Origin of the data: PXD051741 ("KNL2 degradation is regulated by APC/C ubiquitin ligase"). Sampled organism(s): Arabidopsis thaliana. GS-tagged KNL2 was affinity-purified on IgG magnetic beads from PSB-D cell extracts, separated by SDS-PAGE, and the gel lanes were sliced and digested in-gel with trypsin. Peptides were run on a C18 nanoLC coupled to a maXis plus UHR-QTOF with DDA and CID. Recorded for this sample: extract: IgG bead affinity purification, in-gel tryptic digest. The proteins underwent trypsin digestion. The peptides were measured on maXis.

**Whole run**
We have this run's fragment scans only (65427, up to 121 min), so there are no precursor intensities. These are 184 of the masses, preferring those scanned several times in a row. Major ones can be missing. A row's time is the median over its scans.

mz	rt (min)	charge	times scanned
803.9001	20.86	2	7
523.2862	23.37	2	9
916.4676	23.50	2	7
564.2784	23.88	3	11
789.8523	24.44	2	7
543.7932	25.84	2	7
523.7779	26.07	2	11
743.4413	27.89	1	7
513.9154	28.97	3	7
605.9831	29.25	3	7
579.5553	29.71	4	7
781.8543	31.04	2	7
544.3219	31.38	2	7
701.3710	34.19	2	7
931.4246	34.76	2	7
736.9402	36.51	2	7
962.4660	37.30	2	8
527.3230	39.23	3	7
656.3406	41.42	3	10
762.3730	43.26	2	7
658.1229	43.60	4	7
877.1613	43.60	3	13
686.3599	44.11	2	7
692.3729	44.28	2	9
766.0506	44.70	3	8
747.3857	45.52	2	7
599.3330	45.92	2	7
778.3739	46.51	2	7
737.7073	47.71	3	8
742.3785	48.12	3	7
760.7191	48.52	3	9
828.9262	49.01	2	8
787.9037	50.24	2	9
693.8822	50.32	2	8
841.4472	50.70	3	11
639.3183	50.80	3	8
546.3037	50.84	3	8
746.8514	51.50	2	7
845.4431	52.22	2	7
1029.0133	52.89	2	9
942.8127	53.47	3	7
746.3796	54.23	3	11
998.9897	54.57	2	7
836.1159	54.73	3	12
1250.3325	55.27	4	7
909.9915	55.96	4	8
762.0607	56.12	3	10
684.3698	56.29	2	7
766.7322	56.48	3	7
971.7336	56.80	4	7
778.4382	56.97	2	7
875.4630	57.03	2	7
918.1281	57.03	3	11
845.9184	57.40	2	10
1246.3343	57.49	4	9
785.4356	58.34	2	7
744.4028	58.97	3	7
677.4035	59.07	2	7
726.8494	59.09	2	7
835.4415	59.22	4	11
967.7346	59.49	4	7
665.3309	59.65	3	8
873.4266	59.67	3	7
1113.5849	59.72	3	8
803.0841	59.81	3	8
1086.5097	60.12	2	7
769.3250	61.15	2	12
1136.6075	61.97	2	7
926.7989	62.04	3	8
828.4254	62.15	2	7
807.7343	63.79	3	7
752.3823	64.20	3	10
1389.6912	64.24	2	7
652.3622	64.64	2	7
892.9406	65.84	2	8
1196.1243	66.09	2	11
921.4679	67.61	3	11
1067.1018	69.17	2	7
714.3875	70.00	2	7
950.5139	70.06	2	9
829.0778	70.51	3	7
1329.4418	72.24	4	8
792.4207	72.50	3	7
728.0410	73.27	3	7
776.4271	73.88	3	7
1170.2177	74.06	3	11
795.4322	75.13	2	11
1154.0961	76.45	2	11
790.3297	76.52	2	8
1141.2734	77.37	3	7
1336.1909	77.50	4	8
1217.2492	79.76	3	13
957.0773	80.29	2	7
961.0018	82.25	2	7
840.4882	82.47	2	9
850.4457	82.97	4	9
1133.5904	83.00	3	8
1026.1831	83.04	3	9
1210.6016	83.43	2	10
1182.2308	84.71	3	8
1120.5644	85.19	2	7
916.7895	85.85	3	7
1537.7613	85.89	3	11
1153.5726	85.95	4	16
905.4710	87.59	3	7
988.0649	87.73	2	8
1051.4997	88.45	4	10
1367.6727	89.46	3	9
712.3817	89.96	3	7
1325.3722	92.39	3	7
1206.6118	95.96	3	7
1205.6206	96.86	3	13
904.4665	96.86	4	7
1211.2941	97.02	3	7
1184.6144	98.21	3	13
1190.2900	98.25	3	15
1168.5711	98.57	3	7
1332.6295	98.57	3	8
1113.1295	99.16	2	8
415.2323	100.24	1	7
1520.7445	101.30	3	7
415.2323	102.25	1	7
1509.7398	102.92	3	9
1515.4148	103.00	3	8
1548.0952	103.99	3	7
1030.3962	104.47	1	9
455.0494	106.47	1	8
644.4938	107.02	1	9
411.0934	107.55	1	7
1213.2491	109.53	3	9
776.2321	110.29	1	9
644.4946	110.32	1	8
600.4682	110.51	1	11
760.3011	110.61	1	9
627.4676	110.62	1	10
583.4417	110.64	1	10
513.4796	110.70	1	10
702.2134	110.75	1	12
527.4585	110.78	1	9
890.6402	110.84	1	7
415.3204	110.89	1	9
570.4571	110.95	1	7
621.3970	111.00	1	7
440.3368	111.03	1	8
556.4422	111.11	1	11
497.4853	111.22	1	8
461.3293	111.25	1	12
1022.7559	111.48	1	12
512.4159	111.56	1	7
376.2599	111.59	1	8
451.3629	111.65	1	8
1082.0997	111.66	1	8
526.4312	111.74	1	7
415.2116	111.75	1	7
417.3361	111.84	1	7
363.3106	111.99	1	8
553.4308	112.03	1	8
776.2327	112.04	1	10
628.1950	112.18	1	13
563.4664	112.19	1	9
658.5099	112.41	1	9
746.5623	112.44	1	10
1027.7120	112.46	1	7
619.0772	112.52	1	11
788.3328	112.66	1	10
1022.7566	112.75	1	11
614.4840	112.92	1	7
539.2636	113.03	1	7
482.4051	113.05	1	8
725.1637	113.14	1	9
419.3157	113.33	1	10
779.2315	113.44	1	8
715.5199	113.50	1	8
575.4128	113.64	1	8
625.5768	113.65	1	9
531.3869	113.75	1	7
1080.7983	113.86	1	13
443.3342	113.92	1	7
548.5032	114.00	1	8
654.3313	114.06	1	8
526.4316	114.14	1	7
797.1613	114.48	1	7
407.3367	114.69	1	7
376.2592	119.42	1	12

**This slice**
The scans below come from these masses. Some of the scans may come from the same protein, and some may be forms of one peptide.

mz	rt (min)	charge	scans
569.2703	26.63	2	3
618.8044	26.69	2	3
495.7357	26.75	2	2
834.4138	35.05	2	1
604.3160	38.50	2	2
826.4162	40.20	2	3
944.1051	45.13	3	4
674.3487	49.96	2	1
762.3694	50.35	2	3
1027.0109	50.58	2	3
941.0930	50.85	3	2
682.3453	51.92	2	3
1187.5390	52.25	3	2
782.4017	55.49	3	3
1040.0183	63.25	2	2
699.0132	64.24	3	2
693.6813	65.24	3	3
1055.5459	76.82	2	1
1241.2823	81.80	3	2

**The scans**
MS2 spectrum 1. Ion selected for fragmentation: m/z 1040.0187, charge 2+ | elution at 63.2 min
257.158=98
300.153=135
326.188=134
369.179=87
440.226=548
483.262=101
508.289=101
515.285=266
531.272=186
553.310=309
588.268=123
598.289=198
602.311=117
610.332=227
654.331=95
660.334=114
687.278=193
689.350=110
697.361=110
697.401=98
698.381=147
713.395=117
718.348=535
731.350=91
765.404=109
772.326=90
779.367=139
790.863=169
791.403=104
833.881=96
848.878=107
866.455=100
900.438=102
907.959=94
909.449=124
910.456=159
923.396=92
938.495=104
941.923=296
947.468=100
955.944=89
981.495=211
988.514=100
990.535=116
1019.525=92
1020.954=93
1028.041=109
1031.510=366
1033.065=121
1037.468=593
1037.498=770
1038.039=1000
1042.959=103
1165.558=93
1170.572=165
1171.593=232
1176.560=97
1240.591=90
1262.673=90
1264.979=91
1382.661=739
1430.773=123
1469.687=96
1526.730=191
Top hit: (+26)-IWNLGSPDPNFTLDAHQK (tentative)
From: Coatomer subunit beta'-2 (At1g52360, Q9C827) (or a close relative), if the peptide is right
Labelled peaks: 257.158 [y2-H2O], 300.153 [int. LDA], 326.188 [b2], 440.226 [b3], 483.262 [y4], 553.310 [b4], 598.289 [y5], 610.332 [b5], 697.361 [b6], 909.449 [b8], 1031.510 [p-NH3^2+], 1170.572 [y10], 1382.661 [y12], 1469.687 [y13], 1526.730 [y14]

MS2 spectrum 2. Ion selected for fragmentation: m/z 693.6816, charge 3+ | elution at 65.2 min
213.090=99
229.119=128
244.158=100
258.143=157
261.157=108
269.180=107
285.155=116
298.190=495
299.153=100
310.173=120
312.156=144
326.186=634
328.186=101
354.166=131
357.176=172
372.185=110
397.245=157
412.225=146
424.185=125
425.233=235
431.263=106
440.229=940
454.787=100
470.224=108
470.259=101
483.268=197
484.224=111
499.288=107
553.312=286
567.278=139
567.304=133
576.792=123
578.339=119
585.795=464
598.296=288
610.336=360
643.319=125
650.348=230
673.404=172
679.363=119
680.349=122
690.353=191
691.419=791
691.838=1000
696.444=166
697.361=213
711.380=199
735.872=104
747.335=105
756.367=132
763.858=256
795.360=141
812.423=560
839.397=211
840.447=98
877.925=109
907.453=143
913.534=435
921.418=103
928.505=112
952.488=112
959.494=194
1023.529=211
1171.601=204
Top hit: (+26)-IWNLGSPDPNFTLDAHQK (good)
From: Coatomer subunit beta'-2 (At1g52360, Q9C827) (or a close relative)
Labelled peaks: 229.119 [int. LD], 258.143 [y2-NH3], 285.155 [int. NLG], 298.190 [a2], 326.186 [b2], 372.185 [int. NLGS], 412.225 [y3], 424.185 [int. PDPN], 440.229 [b3], 483.268 [y4], 553.312 [b4], 576.792 [y10-H2O^2+], 585.795 [y10^2+], 598.296 [y5], 610.336 [b5], 643.319 [y11^2+], 679.363 [b6-H2O], 680.349 [b6-NH3], 691.838 [y12^2+], 697.361 [b6], 711.380 [y6], 763.858 [y14^2+], 812.423 [y7], 959.494 [y8]

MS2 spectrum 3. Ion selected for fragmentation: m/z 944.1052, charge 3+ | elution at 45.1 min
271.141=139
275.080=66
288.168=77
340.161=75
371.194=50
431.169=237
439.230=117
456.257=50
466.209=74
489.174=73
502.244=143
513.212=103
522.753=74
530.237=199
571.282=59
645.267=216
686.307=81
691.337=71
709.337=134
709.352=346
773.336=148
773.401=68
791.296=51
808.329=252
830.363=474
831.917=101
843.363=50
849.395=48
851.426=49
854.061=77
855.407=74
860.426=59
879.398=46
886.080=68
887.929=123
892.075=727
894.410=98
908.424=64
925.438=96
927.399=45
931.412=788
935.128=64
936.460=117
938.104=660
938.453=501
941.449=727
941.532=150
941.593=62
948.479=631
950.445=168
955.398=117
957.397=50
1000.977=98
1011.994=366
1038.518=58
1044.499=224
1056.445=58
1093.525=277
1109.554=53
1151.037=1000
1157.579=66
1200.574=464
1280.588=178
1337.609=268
Top hit: GVNC(cam)VDYFTGGDKPYLITGSDDHTAK (firm)
From: Coatomer subunit beta'-2 (At1g52360, Q9C827) (or a close relative)
Labelled peaks: 271.141 [b3], 275.080 [int. NC(cam)], 431.169 [b4], 439.230 [y4-NH3], 456.257 [y4], 466.209 [y9^2+], 489.174 [int. NC(cam)VD], 502.244 [a5], 513.212 [b5-NH3], 522.753 [y10^2+], 530.237 [b5], 571.282 [y5], 645.267 [b6], 686.307 [y6], 709.352 [y13^2+], 773.336 [y7], 773.401 [y14^2+], 791.296 [b7-NH3], 808.329 [b7], 830.363 [y8], 854.061 [y23^3+], 887.929 [y17^2+], 892.075 [y24^3+], 927.399 [a8], 931.412 [y9], 938.104 [p-H2O^3+], 938.453 [y18^2+], 941.449 [b17-H2O^2+], 950.445 [b17^2+], 955.398 [b8], 1000.977 [b18^2+], 1011.994 [y19^2+], 1044.499 [y10], 1056.445 [b9], 1093.525 [y20^2+], 1151.037 [y21^2+], 1157.579 [y11], 1200.574 [y22^2+], 1280.588 [y23^2+], 1337.609 [y24^2+]

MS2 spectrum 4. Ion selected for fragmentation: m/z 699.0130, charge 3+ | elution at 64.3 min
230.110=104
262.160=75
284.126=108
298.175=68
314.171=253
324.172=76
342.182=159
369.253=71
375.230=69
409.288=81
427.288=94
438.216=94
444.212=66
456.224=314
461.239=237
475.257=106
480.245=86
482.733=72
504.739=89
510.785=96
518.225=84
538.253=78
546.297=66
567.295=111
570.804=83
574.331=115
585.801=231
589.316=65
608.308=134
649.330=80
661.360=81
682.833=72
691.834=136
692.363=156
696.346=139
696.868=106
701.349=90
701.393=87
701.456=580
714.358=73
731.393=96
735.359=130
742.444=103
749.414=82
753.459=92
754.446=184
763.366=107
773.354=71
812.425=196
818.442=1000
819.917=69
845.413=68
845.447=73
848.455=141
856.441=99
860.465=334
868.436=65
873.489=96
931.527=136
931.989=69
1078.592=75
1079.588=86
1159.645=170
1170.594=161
Top hit: (ac)-IWNLGSPDPNFTLDAHQK (speculative)
From: Coatomer subunit beta'-2 (At1g52360, Q9C827) (or a close relative), if the peptide is right
Labelled peaks: 324.172 [b2-H2O], 342.182 [b2], 438.216 [b3-H2O], 456.224 [b3], 480.245 [y8^2+], 585.801 [y10^2+], 608.308 [b5-H2O], 682.833 [y12-H2O^2+], 691.834 [y12^2+], 696.346 [b6-NH3], 735.359 [y13^2+], 812.425 [y7], 868.436 [y16-H2O^2+], 1170.594 [y10]

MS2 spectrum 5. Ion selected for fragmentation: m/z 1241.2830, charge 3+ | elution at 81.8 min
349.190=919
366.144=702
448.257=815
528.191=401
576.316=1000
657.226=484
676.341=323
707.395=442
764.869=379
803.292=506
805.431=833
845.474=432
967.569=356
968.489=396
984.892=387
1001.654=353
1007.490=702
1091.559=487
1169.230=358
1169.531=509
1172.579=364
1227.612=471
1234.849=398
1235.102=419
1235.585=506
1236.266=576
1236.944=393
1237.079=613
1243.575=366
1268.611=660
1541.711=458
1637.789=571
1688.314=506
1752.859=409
Top hit: SVDLHPTEPWILASLYSGTLC(cam)IWNYQTQVMAK (good)
From: Coatomer subunit beta'-2 (At1g52360, Q9C827)
Labelled peaks: 349.190 [y3], 448.257 [y4], 576.316 [y5], 805.431 [y7], 968.489 [y8], 1227.612 [b22^2+], 1235.585 [p-NH3^3+], 1268.611 [y10], 1541.711 [y12], 1637.789 [b28^2+], 1752.859 [b30^2+]

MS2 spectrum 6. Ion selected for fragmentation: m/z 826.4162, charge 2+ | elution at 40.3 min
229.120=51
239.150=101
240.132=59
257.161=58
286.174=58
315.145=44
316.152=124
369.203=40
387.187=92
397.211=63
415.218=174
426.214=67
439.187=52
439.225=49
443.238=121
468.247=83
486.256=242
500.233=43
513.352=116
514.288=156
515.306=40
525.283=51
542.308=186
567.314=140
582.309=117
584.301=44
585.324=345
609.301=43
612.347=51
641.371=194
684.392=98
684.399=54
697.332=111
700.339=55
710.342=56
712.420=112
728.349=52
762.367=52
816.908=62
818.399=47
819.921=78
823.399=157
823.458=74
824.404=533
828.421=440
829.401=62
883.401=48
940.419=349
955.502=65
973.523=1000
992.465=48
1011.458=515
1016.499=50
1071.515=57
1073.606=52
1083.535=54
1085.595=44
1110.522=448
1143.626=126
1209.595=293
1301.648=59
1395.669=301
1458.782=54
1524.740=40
Top hit: KQWVVAGADDMYIR (fair); or KQWVVAGADDM(ox)FIR (speculative)
From: Coatomer subunit beta'-2 (At1g52360, Q9C827) (or a close relative), if the peptide is right
Labelled peaks for the first candidate: 239.150 [b2-H2O], 240.132 [b2-NH3], 257.161 [b2], 426.214 [b3-NH3], 443.238 [b3], 525.283 [b4-NH3], 542.308 [b4], 582.309 [y4], 641.371 [b5], 697.332 [y5], 712.420 [b6], 762.367 [y13^2+], 883.401 [y7], 940.419 [y8], 955.502 [b9], 1011.458 [y9], 1110.522 [y10], 1209.595 [y11], 1395.669 [y12]

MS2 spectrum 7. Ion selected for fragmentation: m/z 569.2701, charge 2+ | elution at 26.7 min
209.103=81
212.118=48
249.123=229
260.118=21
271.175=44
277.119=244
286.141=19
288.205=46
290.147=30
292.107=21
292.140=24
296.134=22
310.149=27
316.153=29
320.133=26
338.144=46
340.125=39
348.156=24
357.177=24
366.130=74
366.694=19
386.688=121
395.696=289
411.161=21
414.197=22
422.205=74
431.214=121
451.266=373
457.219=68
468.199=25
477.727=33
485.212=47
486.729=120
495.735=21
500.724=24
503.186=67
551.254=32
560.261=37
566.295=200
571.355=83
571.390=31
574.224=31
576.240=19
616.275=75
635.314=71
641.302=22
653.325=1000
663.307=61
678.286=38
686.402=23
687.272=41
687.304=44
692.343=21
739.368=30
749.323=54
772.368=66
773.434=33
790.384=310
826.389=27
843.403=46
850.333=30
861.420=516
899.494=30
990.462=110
Top hit: FEAHSDYIR (firm)
From: Coatomer subunit beta'-2 (At1g52360, Q9C827) (or a close relative)
Labelled peaks: 209.103 [int. AH], 249.123 [a2], 271.175 [y2-NH3], 277.119 [b2], 288.205 [y2], 296.134 [int. AHS], 320.133 [int. EAH-H2O], 338.144 [int. EAH], 340.125 [int. HSD], 348.156 [b3], 366.130 [int. SDY], 386.688 [y6-H2O^2+], 395.696 [y6^2+], 411.161 [int. AHSD], 422.205 [y7-H2O^2+], 431.214 [y7^2+], 451.266 [y3], 457.219 [a4], 485.212 [b4], 486.729 [y8-H2O^2+], 495.735 [y8^2+], 503.186 [int. HSDY], 560.261 [p-H2O^2+], 566.295 [y4], 635.314 [y5-H2O], 653.325 [y5], 687.272 [b6], 772.368 [y6-H2O], 790.384 [y6], 843.403 [y7-H2O], 850.333 [b7], 861.420 [y7], 990.462 [y8]

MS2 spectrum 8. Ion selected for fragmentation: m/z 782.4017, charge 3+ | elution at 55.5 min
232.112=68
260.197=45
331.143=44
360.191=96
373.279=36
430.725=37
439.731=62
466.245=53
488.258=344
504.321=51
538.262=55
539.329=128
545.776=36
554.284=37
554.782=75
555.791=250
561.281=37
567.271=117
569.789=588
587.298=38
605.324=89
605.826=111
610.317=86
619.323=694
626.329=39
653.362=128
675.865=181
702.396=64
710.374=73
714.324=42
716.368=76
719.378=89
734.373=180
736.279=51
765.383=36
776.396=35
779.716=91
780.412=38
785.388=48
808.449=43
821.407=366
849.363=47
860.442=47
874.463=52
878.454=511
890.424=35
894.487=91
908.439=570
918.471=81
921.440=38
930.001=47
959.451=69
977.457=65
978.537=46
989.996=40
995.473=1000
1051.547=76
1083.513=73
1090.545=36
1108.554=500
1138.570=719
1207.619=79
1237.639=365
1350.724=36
Top hit: C(cam)VAVHPTLPYVLSSSDDMLIK (firm)
From: Coatomer subunit beta'-2 (At1g52360, Q9C827) (or a close relative)
Labelled peaks: 232.112 [a2], 260.197 [y2], 331.143 [b3], 360.191 [int. PYV], 373.279 [y3], 430.725 [b8-H2O^2+], 439.731 [b8^2+], 488.258 [b9^2+], 504.321 [y4], 545.776 [y10-H2O^2+], 554.782 [y10^2+], 567.271 [b5], 569.789 [b10^2+], 610.317 [b11-H2O^2+], 619.323 [b11^2+], 675.865 [b12^2+], 710.374 [b13-H2O^2+], 716.368 [y6-H2O], 719.378 [b13^2+], 734.373 [y6], 776.396 [p-H2O^3+], 821.407 [y7], 860.442 [b8-H2O], 878.454 [b8], 890.424 [y8-H2O], 908.439 [y8], 921.440 [b17^2+], 977.457 [y9-H2O], 995.473 [y9], 1090.545 [y10-H2O], 1108.554 [y10], 1138.570 [b10], 1207.619 [y11], 1237.639 [b11], 1350.724 [b12]

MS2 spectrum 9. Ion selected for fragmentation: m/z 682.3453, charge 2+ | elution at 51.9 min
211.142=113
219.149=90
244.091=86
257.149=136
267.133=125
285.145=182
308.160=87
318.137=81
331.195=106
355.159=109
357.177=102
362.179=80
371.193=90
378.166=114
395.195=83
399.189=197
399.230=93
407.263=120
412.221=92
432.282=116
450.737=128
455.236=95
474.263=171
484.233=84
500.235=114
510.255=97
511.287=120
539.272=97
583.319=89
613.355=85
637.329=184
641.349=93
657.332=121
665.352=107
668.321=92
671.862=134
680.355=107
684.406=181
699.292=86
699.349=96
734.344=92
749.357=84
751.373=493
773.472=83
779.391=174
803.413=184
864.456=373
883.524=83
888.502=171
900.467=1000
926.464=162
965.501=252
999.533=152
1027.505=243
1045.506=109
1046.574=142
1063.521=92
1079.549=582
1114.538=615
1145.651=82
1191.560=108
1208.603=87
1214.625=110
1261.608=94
Top hit: (ac)-LENTLNYGLER (good)
From: Coatomer subunit beta'-2 (At1g52360, Q9C827) (or a close relative)
Labelled peaks: 257.149 [a2], 267.133 [b2-H2O], 285.145 [b2], 371.193 [a3], 399.189 [b3], 399.230 [y3-H2O], 474.263 [y4], 500.235 [b4], 637.329 [y5], 734.344 [y6-NH3], 751.373 [y6], 864.456 [y7], 965.501 [y8], 1079.549 [y9], 1191.560 [y10-NH3], 1208.603 [y10]

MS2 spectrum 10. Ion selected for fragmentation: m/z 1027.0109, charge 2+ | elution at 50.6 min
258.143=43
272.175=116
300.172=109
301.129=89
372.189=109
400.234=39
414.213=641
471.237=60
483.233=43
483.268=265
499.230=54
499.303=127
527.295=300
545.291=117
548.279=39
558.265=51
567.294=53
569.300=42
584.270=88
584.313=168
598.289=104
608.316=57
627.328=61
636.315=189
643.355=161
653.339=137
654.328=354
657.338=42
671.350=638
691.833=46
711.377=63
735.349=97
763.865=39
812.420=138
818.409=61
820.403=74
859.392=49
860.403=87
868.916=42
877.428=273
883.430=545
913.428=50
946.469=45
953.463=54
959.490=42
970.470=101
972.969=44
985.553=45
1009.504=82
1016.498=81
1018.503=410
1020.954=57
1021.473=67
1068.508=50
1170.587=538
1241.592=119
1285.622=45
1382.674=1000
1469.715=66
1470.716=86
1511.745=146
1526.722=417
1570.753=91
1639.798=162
Against scan 2, the neutral mass is about 26.02 Da lighter. Shared peaks include scan 2's y4, y5, y6, y7, y8, y12^2+ and y14^2+. Moved by the same mass: that scan's b2 to 300.172, b3 to 414.213, b4 to 527.295, b5 to 584.313, b6 to 671.350.
Top hit: IWNLGSPDPNFTLDAHQK (firm)
From: Coatomer subunit beta'-2 (At1g52360, Q9C827) (or a close relative)
Labelled peaks: 258.143 [y2-NH3], 272.175 [a2], 300.172 [b2], 301.129 [int. WN], 372.189 [int. NLGS], 414.213 [b3], 471.237 [int. WNLG], 483.268 [y4], 499.303 [a4], 527.295 [b4], 567.294 [b5-NH3], 584.313 [b5], 598.289 [y5], 643.355 [a6], 653.339 [b6-H2O], 654.328 [b6-NH3], 671.350 [b6], 691.833 [y12^2+], 711.377 [y6], 735.349 [y13^2+], 763.865 [y14^2+], 812.420 [y7], 820.403 [y15^2+], 868.916 [y16-NH3^2+], 877.428 [y16^2+], 883.430 [b8], 959.490 [y8], 970.470 [y17^2+], 1018.503 [p-NH3^2+], 1170.587 [y10], 1241.592 [b11], 1285.622 [y11], 1382.674 [y12], 1469.715 [y13], 1470.716 [y13 13C], 1526.722 [y14], 1570.753 [b14], 1639.798 [y15]

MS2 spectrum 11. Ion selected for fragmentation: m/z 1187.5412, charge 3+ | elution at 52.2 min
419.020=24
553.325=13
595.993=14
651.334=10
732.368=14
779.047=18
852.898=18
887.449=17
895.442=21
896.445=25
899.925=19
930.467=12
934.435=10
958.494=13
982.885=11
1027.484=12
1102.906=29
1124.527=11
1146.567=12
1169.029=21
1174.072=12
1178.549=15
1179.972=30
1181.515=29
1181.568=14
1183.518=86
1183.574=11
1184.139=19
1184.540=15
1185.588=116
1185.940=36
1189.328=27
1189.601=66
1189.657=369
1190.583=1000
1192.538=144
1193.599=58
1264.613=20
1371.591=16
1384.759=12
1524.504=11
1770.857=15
Top hit: no reliable match

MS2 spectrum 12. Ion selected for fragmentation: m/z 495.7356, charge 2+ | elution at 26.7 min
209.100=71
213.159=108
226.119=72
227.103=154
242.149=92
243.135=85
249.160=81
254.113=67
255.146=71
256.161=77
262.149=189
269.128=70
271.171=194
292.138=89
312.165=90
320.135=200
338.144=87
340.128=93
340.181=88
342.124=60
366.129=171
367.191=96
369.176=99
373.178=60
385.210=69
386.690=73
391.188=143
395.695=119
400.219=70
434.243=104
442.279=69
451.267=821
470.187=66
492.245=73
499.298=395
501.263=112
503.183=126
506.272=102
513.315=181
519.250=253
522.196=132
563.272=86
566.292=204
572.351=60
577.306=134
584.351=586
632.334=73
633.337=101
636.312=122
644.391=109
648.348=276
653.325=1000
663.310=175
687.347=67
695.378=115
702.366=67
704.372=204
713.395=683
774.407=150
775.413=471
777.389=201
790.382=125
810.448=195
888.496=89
Compared with scan 7, this peptide measures about 147.07 Da lighter. Shared peaks include scan 7's y3, y4, y5, y6 and y6^2+. Moved by the same mass: that scan's b4 to 338.144 (b3 here).
Top hit: EAHSDYIR (good)
From: Coatomer subunit beta'-2 (At1g52360, Q9C827) (or a close relative)
Labelled peaks: 320.135 [b3-H2O], 338.144 [b3], 366.129 [int. SDY], 386.690 [y6-H2O^2+], 395.695 [y6^2+], 434.243 [y3-NH3], 451.267 [y3], 522.196 [b5-H2O], 566.292 [y4], 653.325 [y5], 790.382 [y6]

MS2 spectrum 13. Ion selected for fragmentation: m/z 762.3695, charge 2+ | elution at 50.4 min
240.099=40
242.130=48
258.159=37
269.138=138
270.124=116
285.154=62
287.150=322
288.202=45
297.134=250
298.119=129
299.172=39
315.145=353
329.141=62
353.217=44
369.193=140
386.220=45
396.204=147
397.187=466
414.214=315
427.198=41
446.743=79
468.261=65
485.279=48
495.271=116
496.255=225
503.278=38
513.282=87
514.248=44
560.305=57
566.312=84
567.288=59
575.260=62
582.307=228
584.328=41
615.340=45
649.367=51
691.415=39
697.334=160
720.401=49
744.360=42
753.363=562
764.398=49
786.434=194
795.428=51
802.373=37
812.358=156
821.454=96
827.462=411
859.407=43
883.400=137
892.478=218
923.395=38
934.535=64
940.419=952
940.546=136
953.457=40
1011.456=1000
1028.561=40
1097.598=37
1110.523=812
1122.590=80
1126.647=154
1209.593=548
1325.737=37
Top hit: QWVVAGADDMYIR (fair); or QWVVAGADDM(ox)FIR (speculative)
From: Coatomer subunit beta'-2 (At1g52360, Q9C827) (or a close relative), if the peptide is right
Labelled peaks for the first candidate: 287.150 [a2], 288.202 [y2], 297.134 [b2-H2O], 298.119 [b2-NH3], 299.172 [int. VAGA], 315.145 [b2], 386.220 [a3], 396.204 [b3-H2O], 397.187 [b3-NH3], 414.214 [b3], 495.271 [b4-H2O], 496.255 [b4-NH3], 513.282 [b4], 566.312 [b5-H2O], 567.288 [b5-NH3], 582.307 [y4], 697.334 [y5], 753.363 [p-H2O^2+], 812.358 [y6], 883.400 [y7], 923.395 [y8-NH3], 940.419 [y8], 1011.456 [y9], 1110.523 [y10], 1209.593 [y11]
Likely also present: VVAQSVLPGILQGDK, charge 2, m/z 762.44; its peaks: 560.305 [y5], 827.462 [y8], 940.546 [y9], 1126.647 [y11], 1325.737 [y13]

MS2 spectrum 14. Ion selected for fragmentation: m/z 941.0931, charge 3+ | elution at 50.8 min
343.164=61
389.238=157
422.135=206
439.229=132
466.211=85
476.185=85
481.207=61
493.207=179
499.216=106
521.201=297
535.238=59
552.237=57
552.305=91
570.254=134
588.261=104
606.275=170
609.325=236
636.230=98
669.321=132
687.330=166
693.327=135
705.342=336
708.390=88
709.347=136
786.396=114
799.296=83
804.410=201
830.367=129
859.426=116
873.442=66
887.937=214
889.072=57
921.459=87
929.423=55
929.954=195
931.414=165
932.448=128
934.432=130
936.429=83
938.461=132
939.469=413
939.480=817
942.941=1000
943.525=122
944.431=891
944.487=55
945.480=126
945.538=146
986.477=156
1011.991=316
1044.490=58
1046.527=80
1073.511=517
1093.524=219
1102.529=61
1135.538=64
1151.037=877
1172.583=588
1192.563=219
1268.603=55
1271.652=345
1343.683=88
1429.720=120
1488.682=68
Top hit: GVNC(triox)VDYFTGGDKPYLITGSDDHTAK (speculative)
From: Coatomer subunit beta'-2 (At1g52360, Q9C827) (or a close relative), if the peptide is right
Labelled peaks: 422.135 [b4], 439.229 [y4-NH3], 466.211 [y9^2+], 493.207 [a5], 521.201 [b5], 636.230 [b6], 709.347 [y13^2+], 799.296 [b7], 830.367 [y8], 859.426 [y16^2+], 887.937 [y17^2+], 929.954 [y18-NH3^2+], 931.414 [y9], 938.461 [y18^2+], 1011.991 [y19^2+], 1044.490 [y10], 1093.524 [y20^2+], 1151.037 [y21^2+]

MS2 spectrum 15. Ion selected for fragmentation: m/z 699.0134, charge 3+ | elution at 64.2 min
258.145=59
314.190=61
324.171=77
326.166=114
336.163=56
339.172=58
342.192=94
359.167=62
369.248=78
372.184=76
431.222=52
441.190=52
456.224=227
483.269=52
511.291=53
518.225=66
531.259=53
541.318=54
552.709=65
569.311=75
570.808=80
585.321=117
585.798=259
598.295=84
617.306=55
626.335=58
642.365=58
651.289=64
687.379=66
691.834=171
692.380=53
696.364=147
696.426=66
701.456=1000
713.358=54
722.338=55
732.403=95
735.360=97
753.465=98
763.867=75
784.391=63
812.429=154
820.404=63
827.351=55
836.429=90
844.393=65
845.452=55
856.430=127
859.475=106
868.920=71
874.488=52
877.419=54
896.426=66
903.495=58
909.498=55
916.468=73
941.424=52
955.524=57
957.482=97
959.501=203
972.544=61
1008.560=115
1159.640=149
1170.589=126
Relative to scan 10, this peptide measures about 42.01 Da heavier. The peaks in common include scan 10's y7, y8, y10, y12^2+, y13^2+, y14^2+, y15^2+ and y16^2+. Moved by the same mass: that scan's b3 to 456.224, b4 to 569.311, b5 to 626.335, b6 to 713.358.
Top hit: (ac)-IWNLGSPDPNFTLDAHQK (good)
From: Coatomer subunit beta'-2 (At1g52360, Q9C827) (or a close relative)
Labelled peaks: 258.145 [y2-NH3], 314.190 [a2], 324.171 [b2-H2O], 456.224 [b3], 483.269 [y4], 569.311 [b4], 585.798 [y10^2+], 598.295 [y5], 626.335 [b5], 691.834 [y12^2+], 713.358 [b6], 735.360 [y13^2+], 763.867 [y14^2+], 812.429 [y7], 820.404 [y15^2+], 868.920 [y16-NH3^2+], 877.419 [y16^2+], 959.501 [y8], 1170.589 [y10]

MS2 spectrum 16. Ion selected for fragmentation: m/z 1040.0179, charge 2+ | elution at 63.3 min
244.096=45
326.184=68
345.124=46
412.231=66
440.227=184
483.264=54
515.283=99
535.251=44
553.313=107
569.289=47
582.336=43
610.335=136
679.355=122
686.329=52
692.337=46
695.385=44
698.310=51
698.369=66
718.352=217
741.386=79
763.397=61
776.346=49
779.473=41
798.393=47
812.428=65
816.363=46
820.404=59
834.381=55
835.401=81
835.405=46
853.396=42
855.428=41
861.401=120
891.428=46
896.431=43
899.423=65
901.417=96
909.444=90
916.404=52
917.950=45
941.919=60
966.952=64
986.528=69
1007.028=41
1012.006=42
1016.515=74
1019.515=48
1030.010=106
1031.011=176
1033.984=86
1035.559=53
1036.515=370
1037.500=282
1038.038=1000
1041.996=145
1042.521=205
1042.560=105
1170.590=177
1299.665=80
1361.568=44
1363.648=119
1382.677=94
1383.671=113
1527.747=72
Same neutral mass as scan 2, at another charge, but 2 min earlier. The peaks in common include scan 2's b2, b3, b4, b5, y3, y4 and y7.
Top hit: (+26)-IWNLGSPDPNFTLDAHQK (good)
From: Coatomer subunit beta'-2 (At1g52360, Q9C827) (or a close relative)
Labelled peaks: 326.184 [b2], 412.231 [y3], 440.227 [b3], 483.264 [y4], 553.313 [b4], 582.336 [a5], 610.335 [b5], 679.355 [b6-H2O], 812.428 [y7], 820.404 [y15^2+], 891.428 [b8-H2O], 909.444 [b8], 966.952 [b17^2+], 1031.011 [p-H2O^2+], 1170.590 [y10], 1382.677 [y12], 1383.671 [y12 13C]

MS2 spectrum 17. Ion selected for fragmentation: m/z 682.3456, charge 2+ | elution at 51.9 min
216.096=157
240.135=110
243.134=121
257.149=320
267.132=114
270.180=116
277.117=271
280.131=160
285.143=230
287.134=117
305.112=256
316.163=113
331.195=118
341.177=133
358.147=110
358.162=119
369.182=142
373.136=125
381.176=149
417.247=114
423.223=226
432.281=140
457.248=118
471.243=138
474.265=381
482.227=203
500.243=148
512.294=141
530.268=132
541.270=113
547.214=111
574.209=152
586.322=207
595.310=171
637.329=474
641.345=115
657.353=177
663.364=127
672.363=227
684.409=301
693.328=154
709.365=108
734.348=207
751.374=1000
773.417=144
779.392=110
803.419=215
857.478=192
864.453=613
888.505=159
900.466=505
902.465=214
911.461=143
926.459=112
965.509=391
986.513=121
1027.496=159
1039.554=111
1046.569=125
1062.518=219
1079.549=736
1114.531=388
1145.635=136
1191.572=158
Same precursor as scan 9 and at about the same time. The peaks in common include that scan's b2, b4, y4, y5, y6, y7, y8 and y9.
Top hit: (ac)-LENTLNYGLER (good)
From: Coatomer subunit beta'-2 (At1g52360, Q9C827) (or a close relative)
Labelled peaks: 216.096 [int. NT], 243.134 [int. LE], 257.149 [a2], 267.132 [b2-H2O], 285.143 [b2], 287.134 [y2-NH3], 381.176 [b3-H2O], 417.247 [y3], 457.248 [y4-NH3], 474.265 [y4], 482.227 [b4-H2O], 500.243 [b4], 595.310 [b5-H2O], 637.329 [y5], 709.365 [b6-H2O], 734.348 [y6-NH3], 751.374 [y6], 864.453 [y7], 965.509 [y8], 1062.518 [y9-NH3], 1079.549 [y9], 1191.572 [y10-NH3]

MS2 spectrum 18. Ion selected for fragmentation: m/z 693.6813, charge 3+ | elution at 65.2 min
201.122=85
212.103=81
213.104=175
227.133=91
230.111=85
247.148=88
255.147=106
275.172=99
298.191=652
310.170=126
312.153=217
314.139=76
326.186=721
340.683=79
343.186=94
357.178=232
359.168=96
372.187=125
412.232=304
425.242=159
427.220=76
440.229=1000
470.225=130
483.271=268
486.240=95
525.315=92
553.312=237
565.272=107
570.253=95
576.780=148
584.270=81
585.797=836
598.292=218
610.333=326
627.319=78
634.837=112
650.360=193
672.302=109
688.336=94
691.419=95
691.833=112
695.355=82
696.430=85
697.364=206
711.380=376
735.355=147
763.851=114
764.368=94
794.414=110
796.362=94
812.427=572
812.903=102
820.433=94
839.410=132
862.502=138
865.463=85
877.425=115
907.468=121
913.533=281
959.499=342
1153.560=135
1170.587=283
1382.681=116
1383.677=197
The same neutral mass as scan 16, in a different charge state, but 2 min later. Shared peaks include that scan's b3, b4, b5, y3, y4, y7, y10 and y12.
Top hit: (+26)-IWNLGSPDPNFTLDAHQK (good)
From: Coatomer subunit beta'-2 (At1g52360, Q9C827) (or a close relative)
Labelled peaks: 212.103 [int. PN], 275.172 [y2], 298.191 [a2], 326.186 [b2], 372.187 [int. NLGS], 412.232 [y3], 440.229 [b3], 483.271 [y4], 525.315 [a4], 553.312 [b4], 585.797 [y10^2+], 598.292 [y5], 610.333 [b5], 672.302 [int. PDPNFT], 691.833 [y12^2+], 697.364 [b6], 711.380 [y6], 735.355 [y13^2+], 763.851 [y14^2+], 794.414 [b7], 812.427 [y7], 877.425 [y16^2+], 959.499 [y8], 1153.560 [y10-NH3], 1170.587 [y10], 1382.681 [y12]

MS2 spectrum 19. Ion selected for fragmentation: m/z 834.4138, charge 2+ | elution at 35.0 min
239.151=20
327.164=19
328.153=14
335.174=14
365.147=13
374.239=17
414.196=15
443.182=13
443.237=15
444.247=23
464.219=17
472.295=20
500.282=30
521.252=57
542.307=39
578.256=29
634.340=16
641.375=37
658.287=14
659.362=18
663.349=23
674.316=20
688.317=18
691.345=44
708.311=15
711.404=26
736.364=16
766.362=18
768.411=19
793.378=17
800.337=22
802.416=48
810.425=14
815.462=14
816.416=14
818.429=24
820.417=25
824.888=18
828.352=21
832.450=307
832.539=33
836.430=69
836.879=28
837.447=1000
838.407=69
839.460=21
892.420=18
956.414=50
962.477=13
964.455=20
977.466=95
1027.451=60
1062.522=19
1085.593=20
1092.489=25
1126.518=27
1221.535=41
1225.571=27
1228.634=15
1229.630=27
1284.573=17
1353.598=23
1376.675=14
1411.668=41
Top hit: KQWVVAGADDM(ox)YIR (good)
From: Coatomer subunit beta'-2 (At1g52360, Q9C827) (or a close relative)
Labelled peaks: 239.151 [b2-H2O], 443.237 [b3], 542.307 [b4], 641.375 [b5], 802.416 [p-CH4SO^2+], 828.352 [y6], 956.414 [y8], 1027.451 [y9], 1062.522 [y10-CH4SO], 1126.518 [y10], 1225.571 [y11], 1411.668 [y12]

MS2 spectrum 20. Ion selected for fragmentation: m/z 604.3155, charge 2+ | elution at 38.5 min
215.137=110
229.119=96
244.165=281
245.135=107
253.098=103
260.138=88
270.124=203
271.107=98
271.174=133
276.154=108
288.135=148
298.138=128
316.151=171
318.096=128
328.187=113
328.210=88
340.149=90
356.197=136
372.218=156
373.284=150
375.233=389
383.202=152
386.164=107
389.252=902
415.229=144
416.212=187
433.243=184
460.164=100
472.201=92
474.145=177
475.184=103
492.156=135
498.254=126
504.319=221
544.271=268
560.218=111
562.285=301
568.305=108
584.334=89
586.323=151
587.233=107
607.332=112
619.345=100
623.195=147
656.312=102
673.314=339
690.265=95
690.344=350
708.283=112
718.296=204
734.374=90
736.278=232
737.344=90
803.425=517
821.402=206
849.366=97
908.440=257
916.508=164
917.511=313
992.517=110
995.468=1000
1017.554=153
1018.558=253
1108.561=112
Against scan 8, the neutral mass is about 1137.57 Da lighter. Shared peaks include that scan's y3, y4, y6, y7, y8, y9 and y10.
Top hit: VLSSSDDMLIK (firm)
From: Coatomer subunit beta'-2 (At1g52360, Q9C827) (or a close relative)
Labelled peaks: 373.284 [y3], 504.319 [y4], 619.345 [y5], 734.374 [y6], 821.402 [y7], 908.440 [y8], 995.468 [y9], 1108.561 [y10]

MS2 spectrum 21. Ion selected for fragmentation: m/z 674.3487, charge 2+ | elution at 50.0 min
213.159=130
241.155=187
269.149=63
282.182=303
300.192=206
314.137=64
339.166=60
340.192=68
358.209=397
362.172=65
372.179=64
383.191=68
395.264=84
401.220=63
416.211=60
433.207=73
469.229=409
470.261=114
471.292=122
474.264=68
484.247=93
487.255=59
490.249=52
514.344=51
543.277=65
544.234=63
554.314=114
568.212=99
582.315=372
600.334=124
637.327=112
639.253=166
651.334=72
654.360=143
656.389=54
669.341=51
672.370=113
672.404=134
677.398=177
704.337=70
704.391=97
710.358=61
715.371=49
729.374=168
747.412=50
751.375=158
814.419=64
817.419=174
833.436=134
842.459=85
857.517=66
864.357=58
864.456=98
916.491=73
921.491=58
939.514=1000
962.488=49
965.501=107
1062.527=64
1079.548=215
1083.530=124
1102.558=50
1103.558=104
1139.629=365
Top hit: (+26)-LENTLNYGLER (speculative)
From: Coatomer subunit beta'-2 (At1g52360, Q9C827) (or a close relative), if the peptide is right
Labelled peaks: 241.155 [a2], 269.149 [b2], 383.191 [b3], 474.264 [y4], 637.327 [y5], 751.375 [y6], 864.456 [y7], 965.501 [y8], 1062.527 [y9-NH3], 1079.548 [y9]

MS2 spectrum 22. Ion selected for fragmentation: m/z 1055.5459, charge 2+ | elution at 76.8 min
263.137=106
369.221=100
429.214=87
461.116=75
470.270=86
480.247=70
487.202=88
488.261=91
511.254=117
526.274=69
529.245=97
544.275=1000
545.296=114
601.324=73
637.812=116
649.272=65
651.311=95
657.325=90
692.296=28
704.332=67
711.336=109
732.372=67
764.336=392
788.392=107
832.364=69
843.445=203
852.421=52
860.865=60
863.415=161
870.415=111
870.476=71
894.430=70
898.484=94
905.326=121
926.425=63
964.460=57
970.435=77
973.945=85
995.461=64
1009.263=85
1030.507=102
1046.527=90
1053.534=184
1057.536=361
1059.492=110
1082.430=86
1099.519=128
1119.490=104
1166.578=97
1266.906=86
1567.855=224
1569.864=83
Top hit: none found

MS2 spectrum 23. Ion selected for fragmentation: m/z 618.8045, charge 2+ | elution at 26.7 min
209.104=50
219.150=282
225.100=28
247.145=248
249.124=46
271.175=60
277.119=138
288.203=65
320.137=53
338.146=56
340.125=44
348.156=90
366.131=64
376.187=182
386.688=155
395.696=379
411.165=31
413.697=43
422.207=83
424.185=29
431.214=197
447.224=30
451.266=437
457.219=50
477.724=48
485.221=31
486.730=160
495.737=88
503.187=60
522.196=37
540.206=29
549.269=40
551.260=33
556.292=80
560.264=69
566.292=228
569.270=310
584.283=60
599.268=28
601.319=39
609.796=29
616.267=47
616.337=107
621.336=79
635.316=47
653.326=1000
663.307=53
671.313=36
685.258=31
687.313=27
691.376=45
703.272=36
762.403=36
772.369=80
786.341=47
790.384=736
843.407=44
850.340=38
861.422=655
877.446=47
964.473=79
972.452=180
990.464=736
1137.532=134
Against scan 7, this peptide measures about 99.07 Da heavier. The peaks in common include scan 7's y4, y5, y6, y6^2+, y7, y7^2+, y8 and y8^2+. Shifted by that mass: scan 7's b2 to 376.187 (b3 here), b3 to 447.224 (b4 here), b4 to 584.283 (b5 here), b6 to 786.341 (b7 here).
Top hit: VFEAHSDYIR (firm)
From: Coatomer subunit beta'-2 (At1g52360, Q9C827) (or a close relative)
Labelled peaks: 209.104 [int. AH], 219.150 [a2], 225.100 [int. HS], 247.145 [b2], 249.124 [int. FE-CO], 271.175 [y2-NH3], 277.119 [int. FE], 288.203 [y2], 320.137 [int. EAH-H2O], 338.146 [int. EAH], 340.125 [int. HSD], 348.156 [int. FEA], 366.131 [int. SDY], 376.187 [b3], 386.688 [y6-H2O^2+], 395.696 [y6^2+], 411.165 [int. AHSD], 422.207 [y7-H2O^2+], 431.214 [y7^2+], 447.224 [b4], 451.266 [y3], 486.730 [y8-H2O^2+], 495.737 [y8^2+], 503.187 [int. HSDY], 549.269 [y4-NH3], 560.264 [y9-H2O^2+], 566.292 [y4], 569.270 [y9^2+], 584.283 [b5], 609.796 [p-H2O^2+], 635.316 [y5-H2O], 653.326 [y5], 671.313 [b6], 772.369 [y6-H2O], 786.341 [b7], 790.384 [y6], 843.407 [y7-H2O], 861.422 [y7], 972.452 [y8-H2O], 990.464 [y8], 1137.532 [y9]

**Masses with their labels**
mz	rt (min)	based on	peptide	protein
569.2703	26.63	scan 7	FEAHSDYIR	At1g52360 (or a close relative)
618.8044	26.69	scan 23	VFEAHSDYIR	At1g52360 (or a close relative)
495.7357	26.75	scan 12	EAHSDYIR	At1g52360 (or a close relative)
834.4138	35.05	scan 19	KQWVVAGADDM(ox)YIR	At1g52360 (or a close relative)
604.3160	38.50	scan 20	VLSSSDDMLIK	At1g52360 (or a close relative)
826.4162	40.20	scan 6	KQWVVAGADDMYIR (uncertain)	At1g52360 (or a close relative), if the peptide is right
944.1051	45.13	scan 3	GVNC(cam)VDYFTGGDKPYLITGSDDHTAK	At1g52360 (or a close relative)
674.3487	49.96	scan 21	(+26)-LENTLNYGLER (only a guess)	At1g52360 (or a close relative), if the peptide is right
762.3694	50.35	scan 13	QWVVAGADDMYIR (uncertain)	At1g52360 (or a close relative), if the peptide is right
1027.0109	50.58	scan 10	IWNLGSPDPNFTLDAHQK	At1g52360 (or a close relative)
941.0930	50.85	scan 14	GVNC(triox)VDYFTGGDKPYLITGSDDHTAK (only a guess)	At1g52360 (or a close relative), if the peptide is right
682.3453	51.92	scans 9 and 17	(ac)-LENTLNYGLER	At1g52360 (or a close relative)
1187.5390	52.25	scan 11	unknown	-
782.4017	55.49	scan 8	C(cam)VAVHPTLPYVLSSSDDMLIK	At1g52360 (or a close relative)
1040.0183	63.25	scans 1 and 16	(+26)-IWNLGSPDPNFTLDAHQK	At1g52360 (or a close relative)
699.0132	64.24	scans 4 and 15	(ac)-IWNLGSPDPNFTLDAHQK	At1g52360 (or a close relative)
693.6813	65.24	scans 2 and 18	(+26)-IWNLGSPDPNFTLDAHQK	At1g52360 (or a close relative)
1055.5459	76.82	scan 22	unknown	-
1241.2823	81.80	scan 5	SVDLHPTEPWILASLYSGTLC(cam)IWNYQTQVMAK	At1g52360

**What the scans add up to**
- Scans 2, 3, 5, 7, 8, 9, 10, 12, 15, 16, 17, 18, 19, 20 and 23: 10 peptides of Coatomer subunit beta'-2 (At1g52360, Q9C827). These scans cover residues 20-51, 69-82, 94-124, 169-212 and 263-273 of its 926 residues. 9 of the peptides could also come from a close relative. Scans 1, 4, 6, 13, 14 and 21 may belong here too.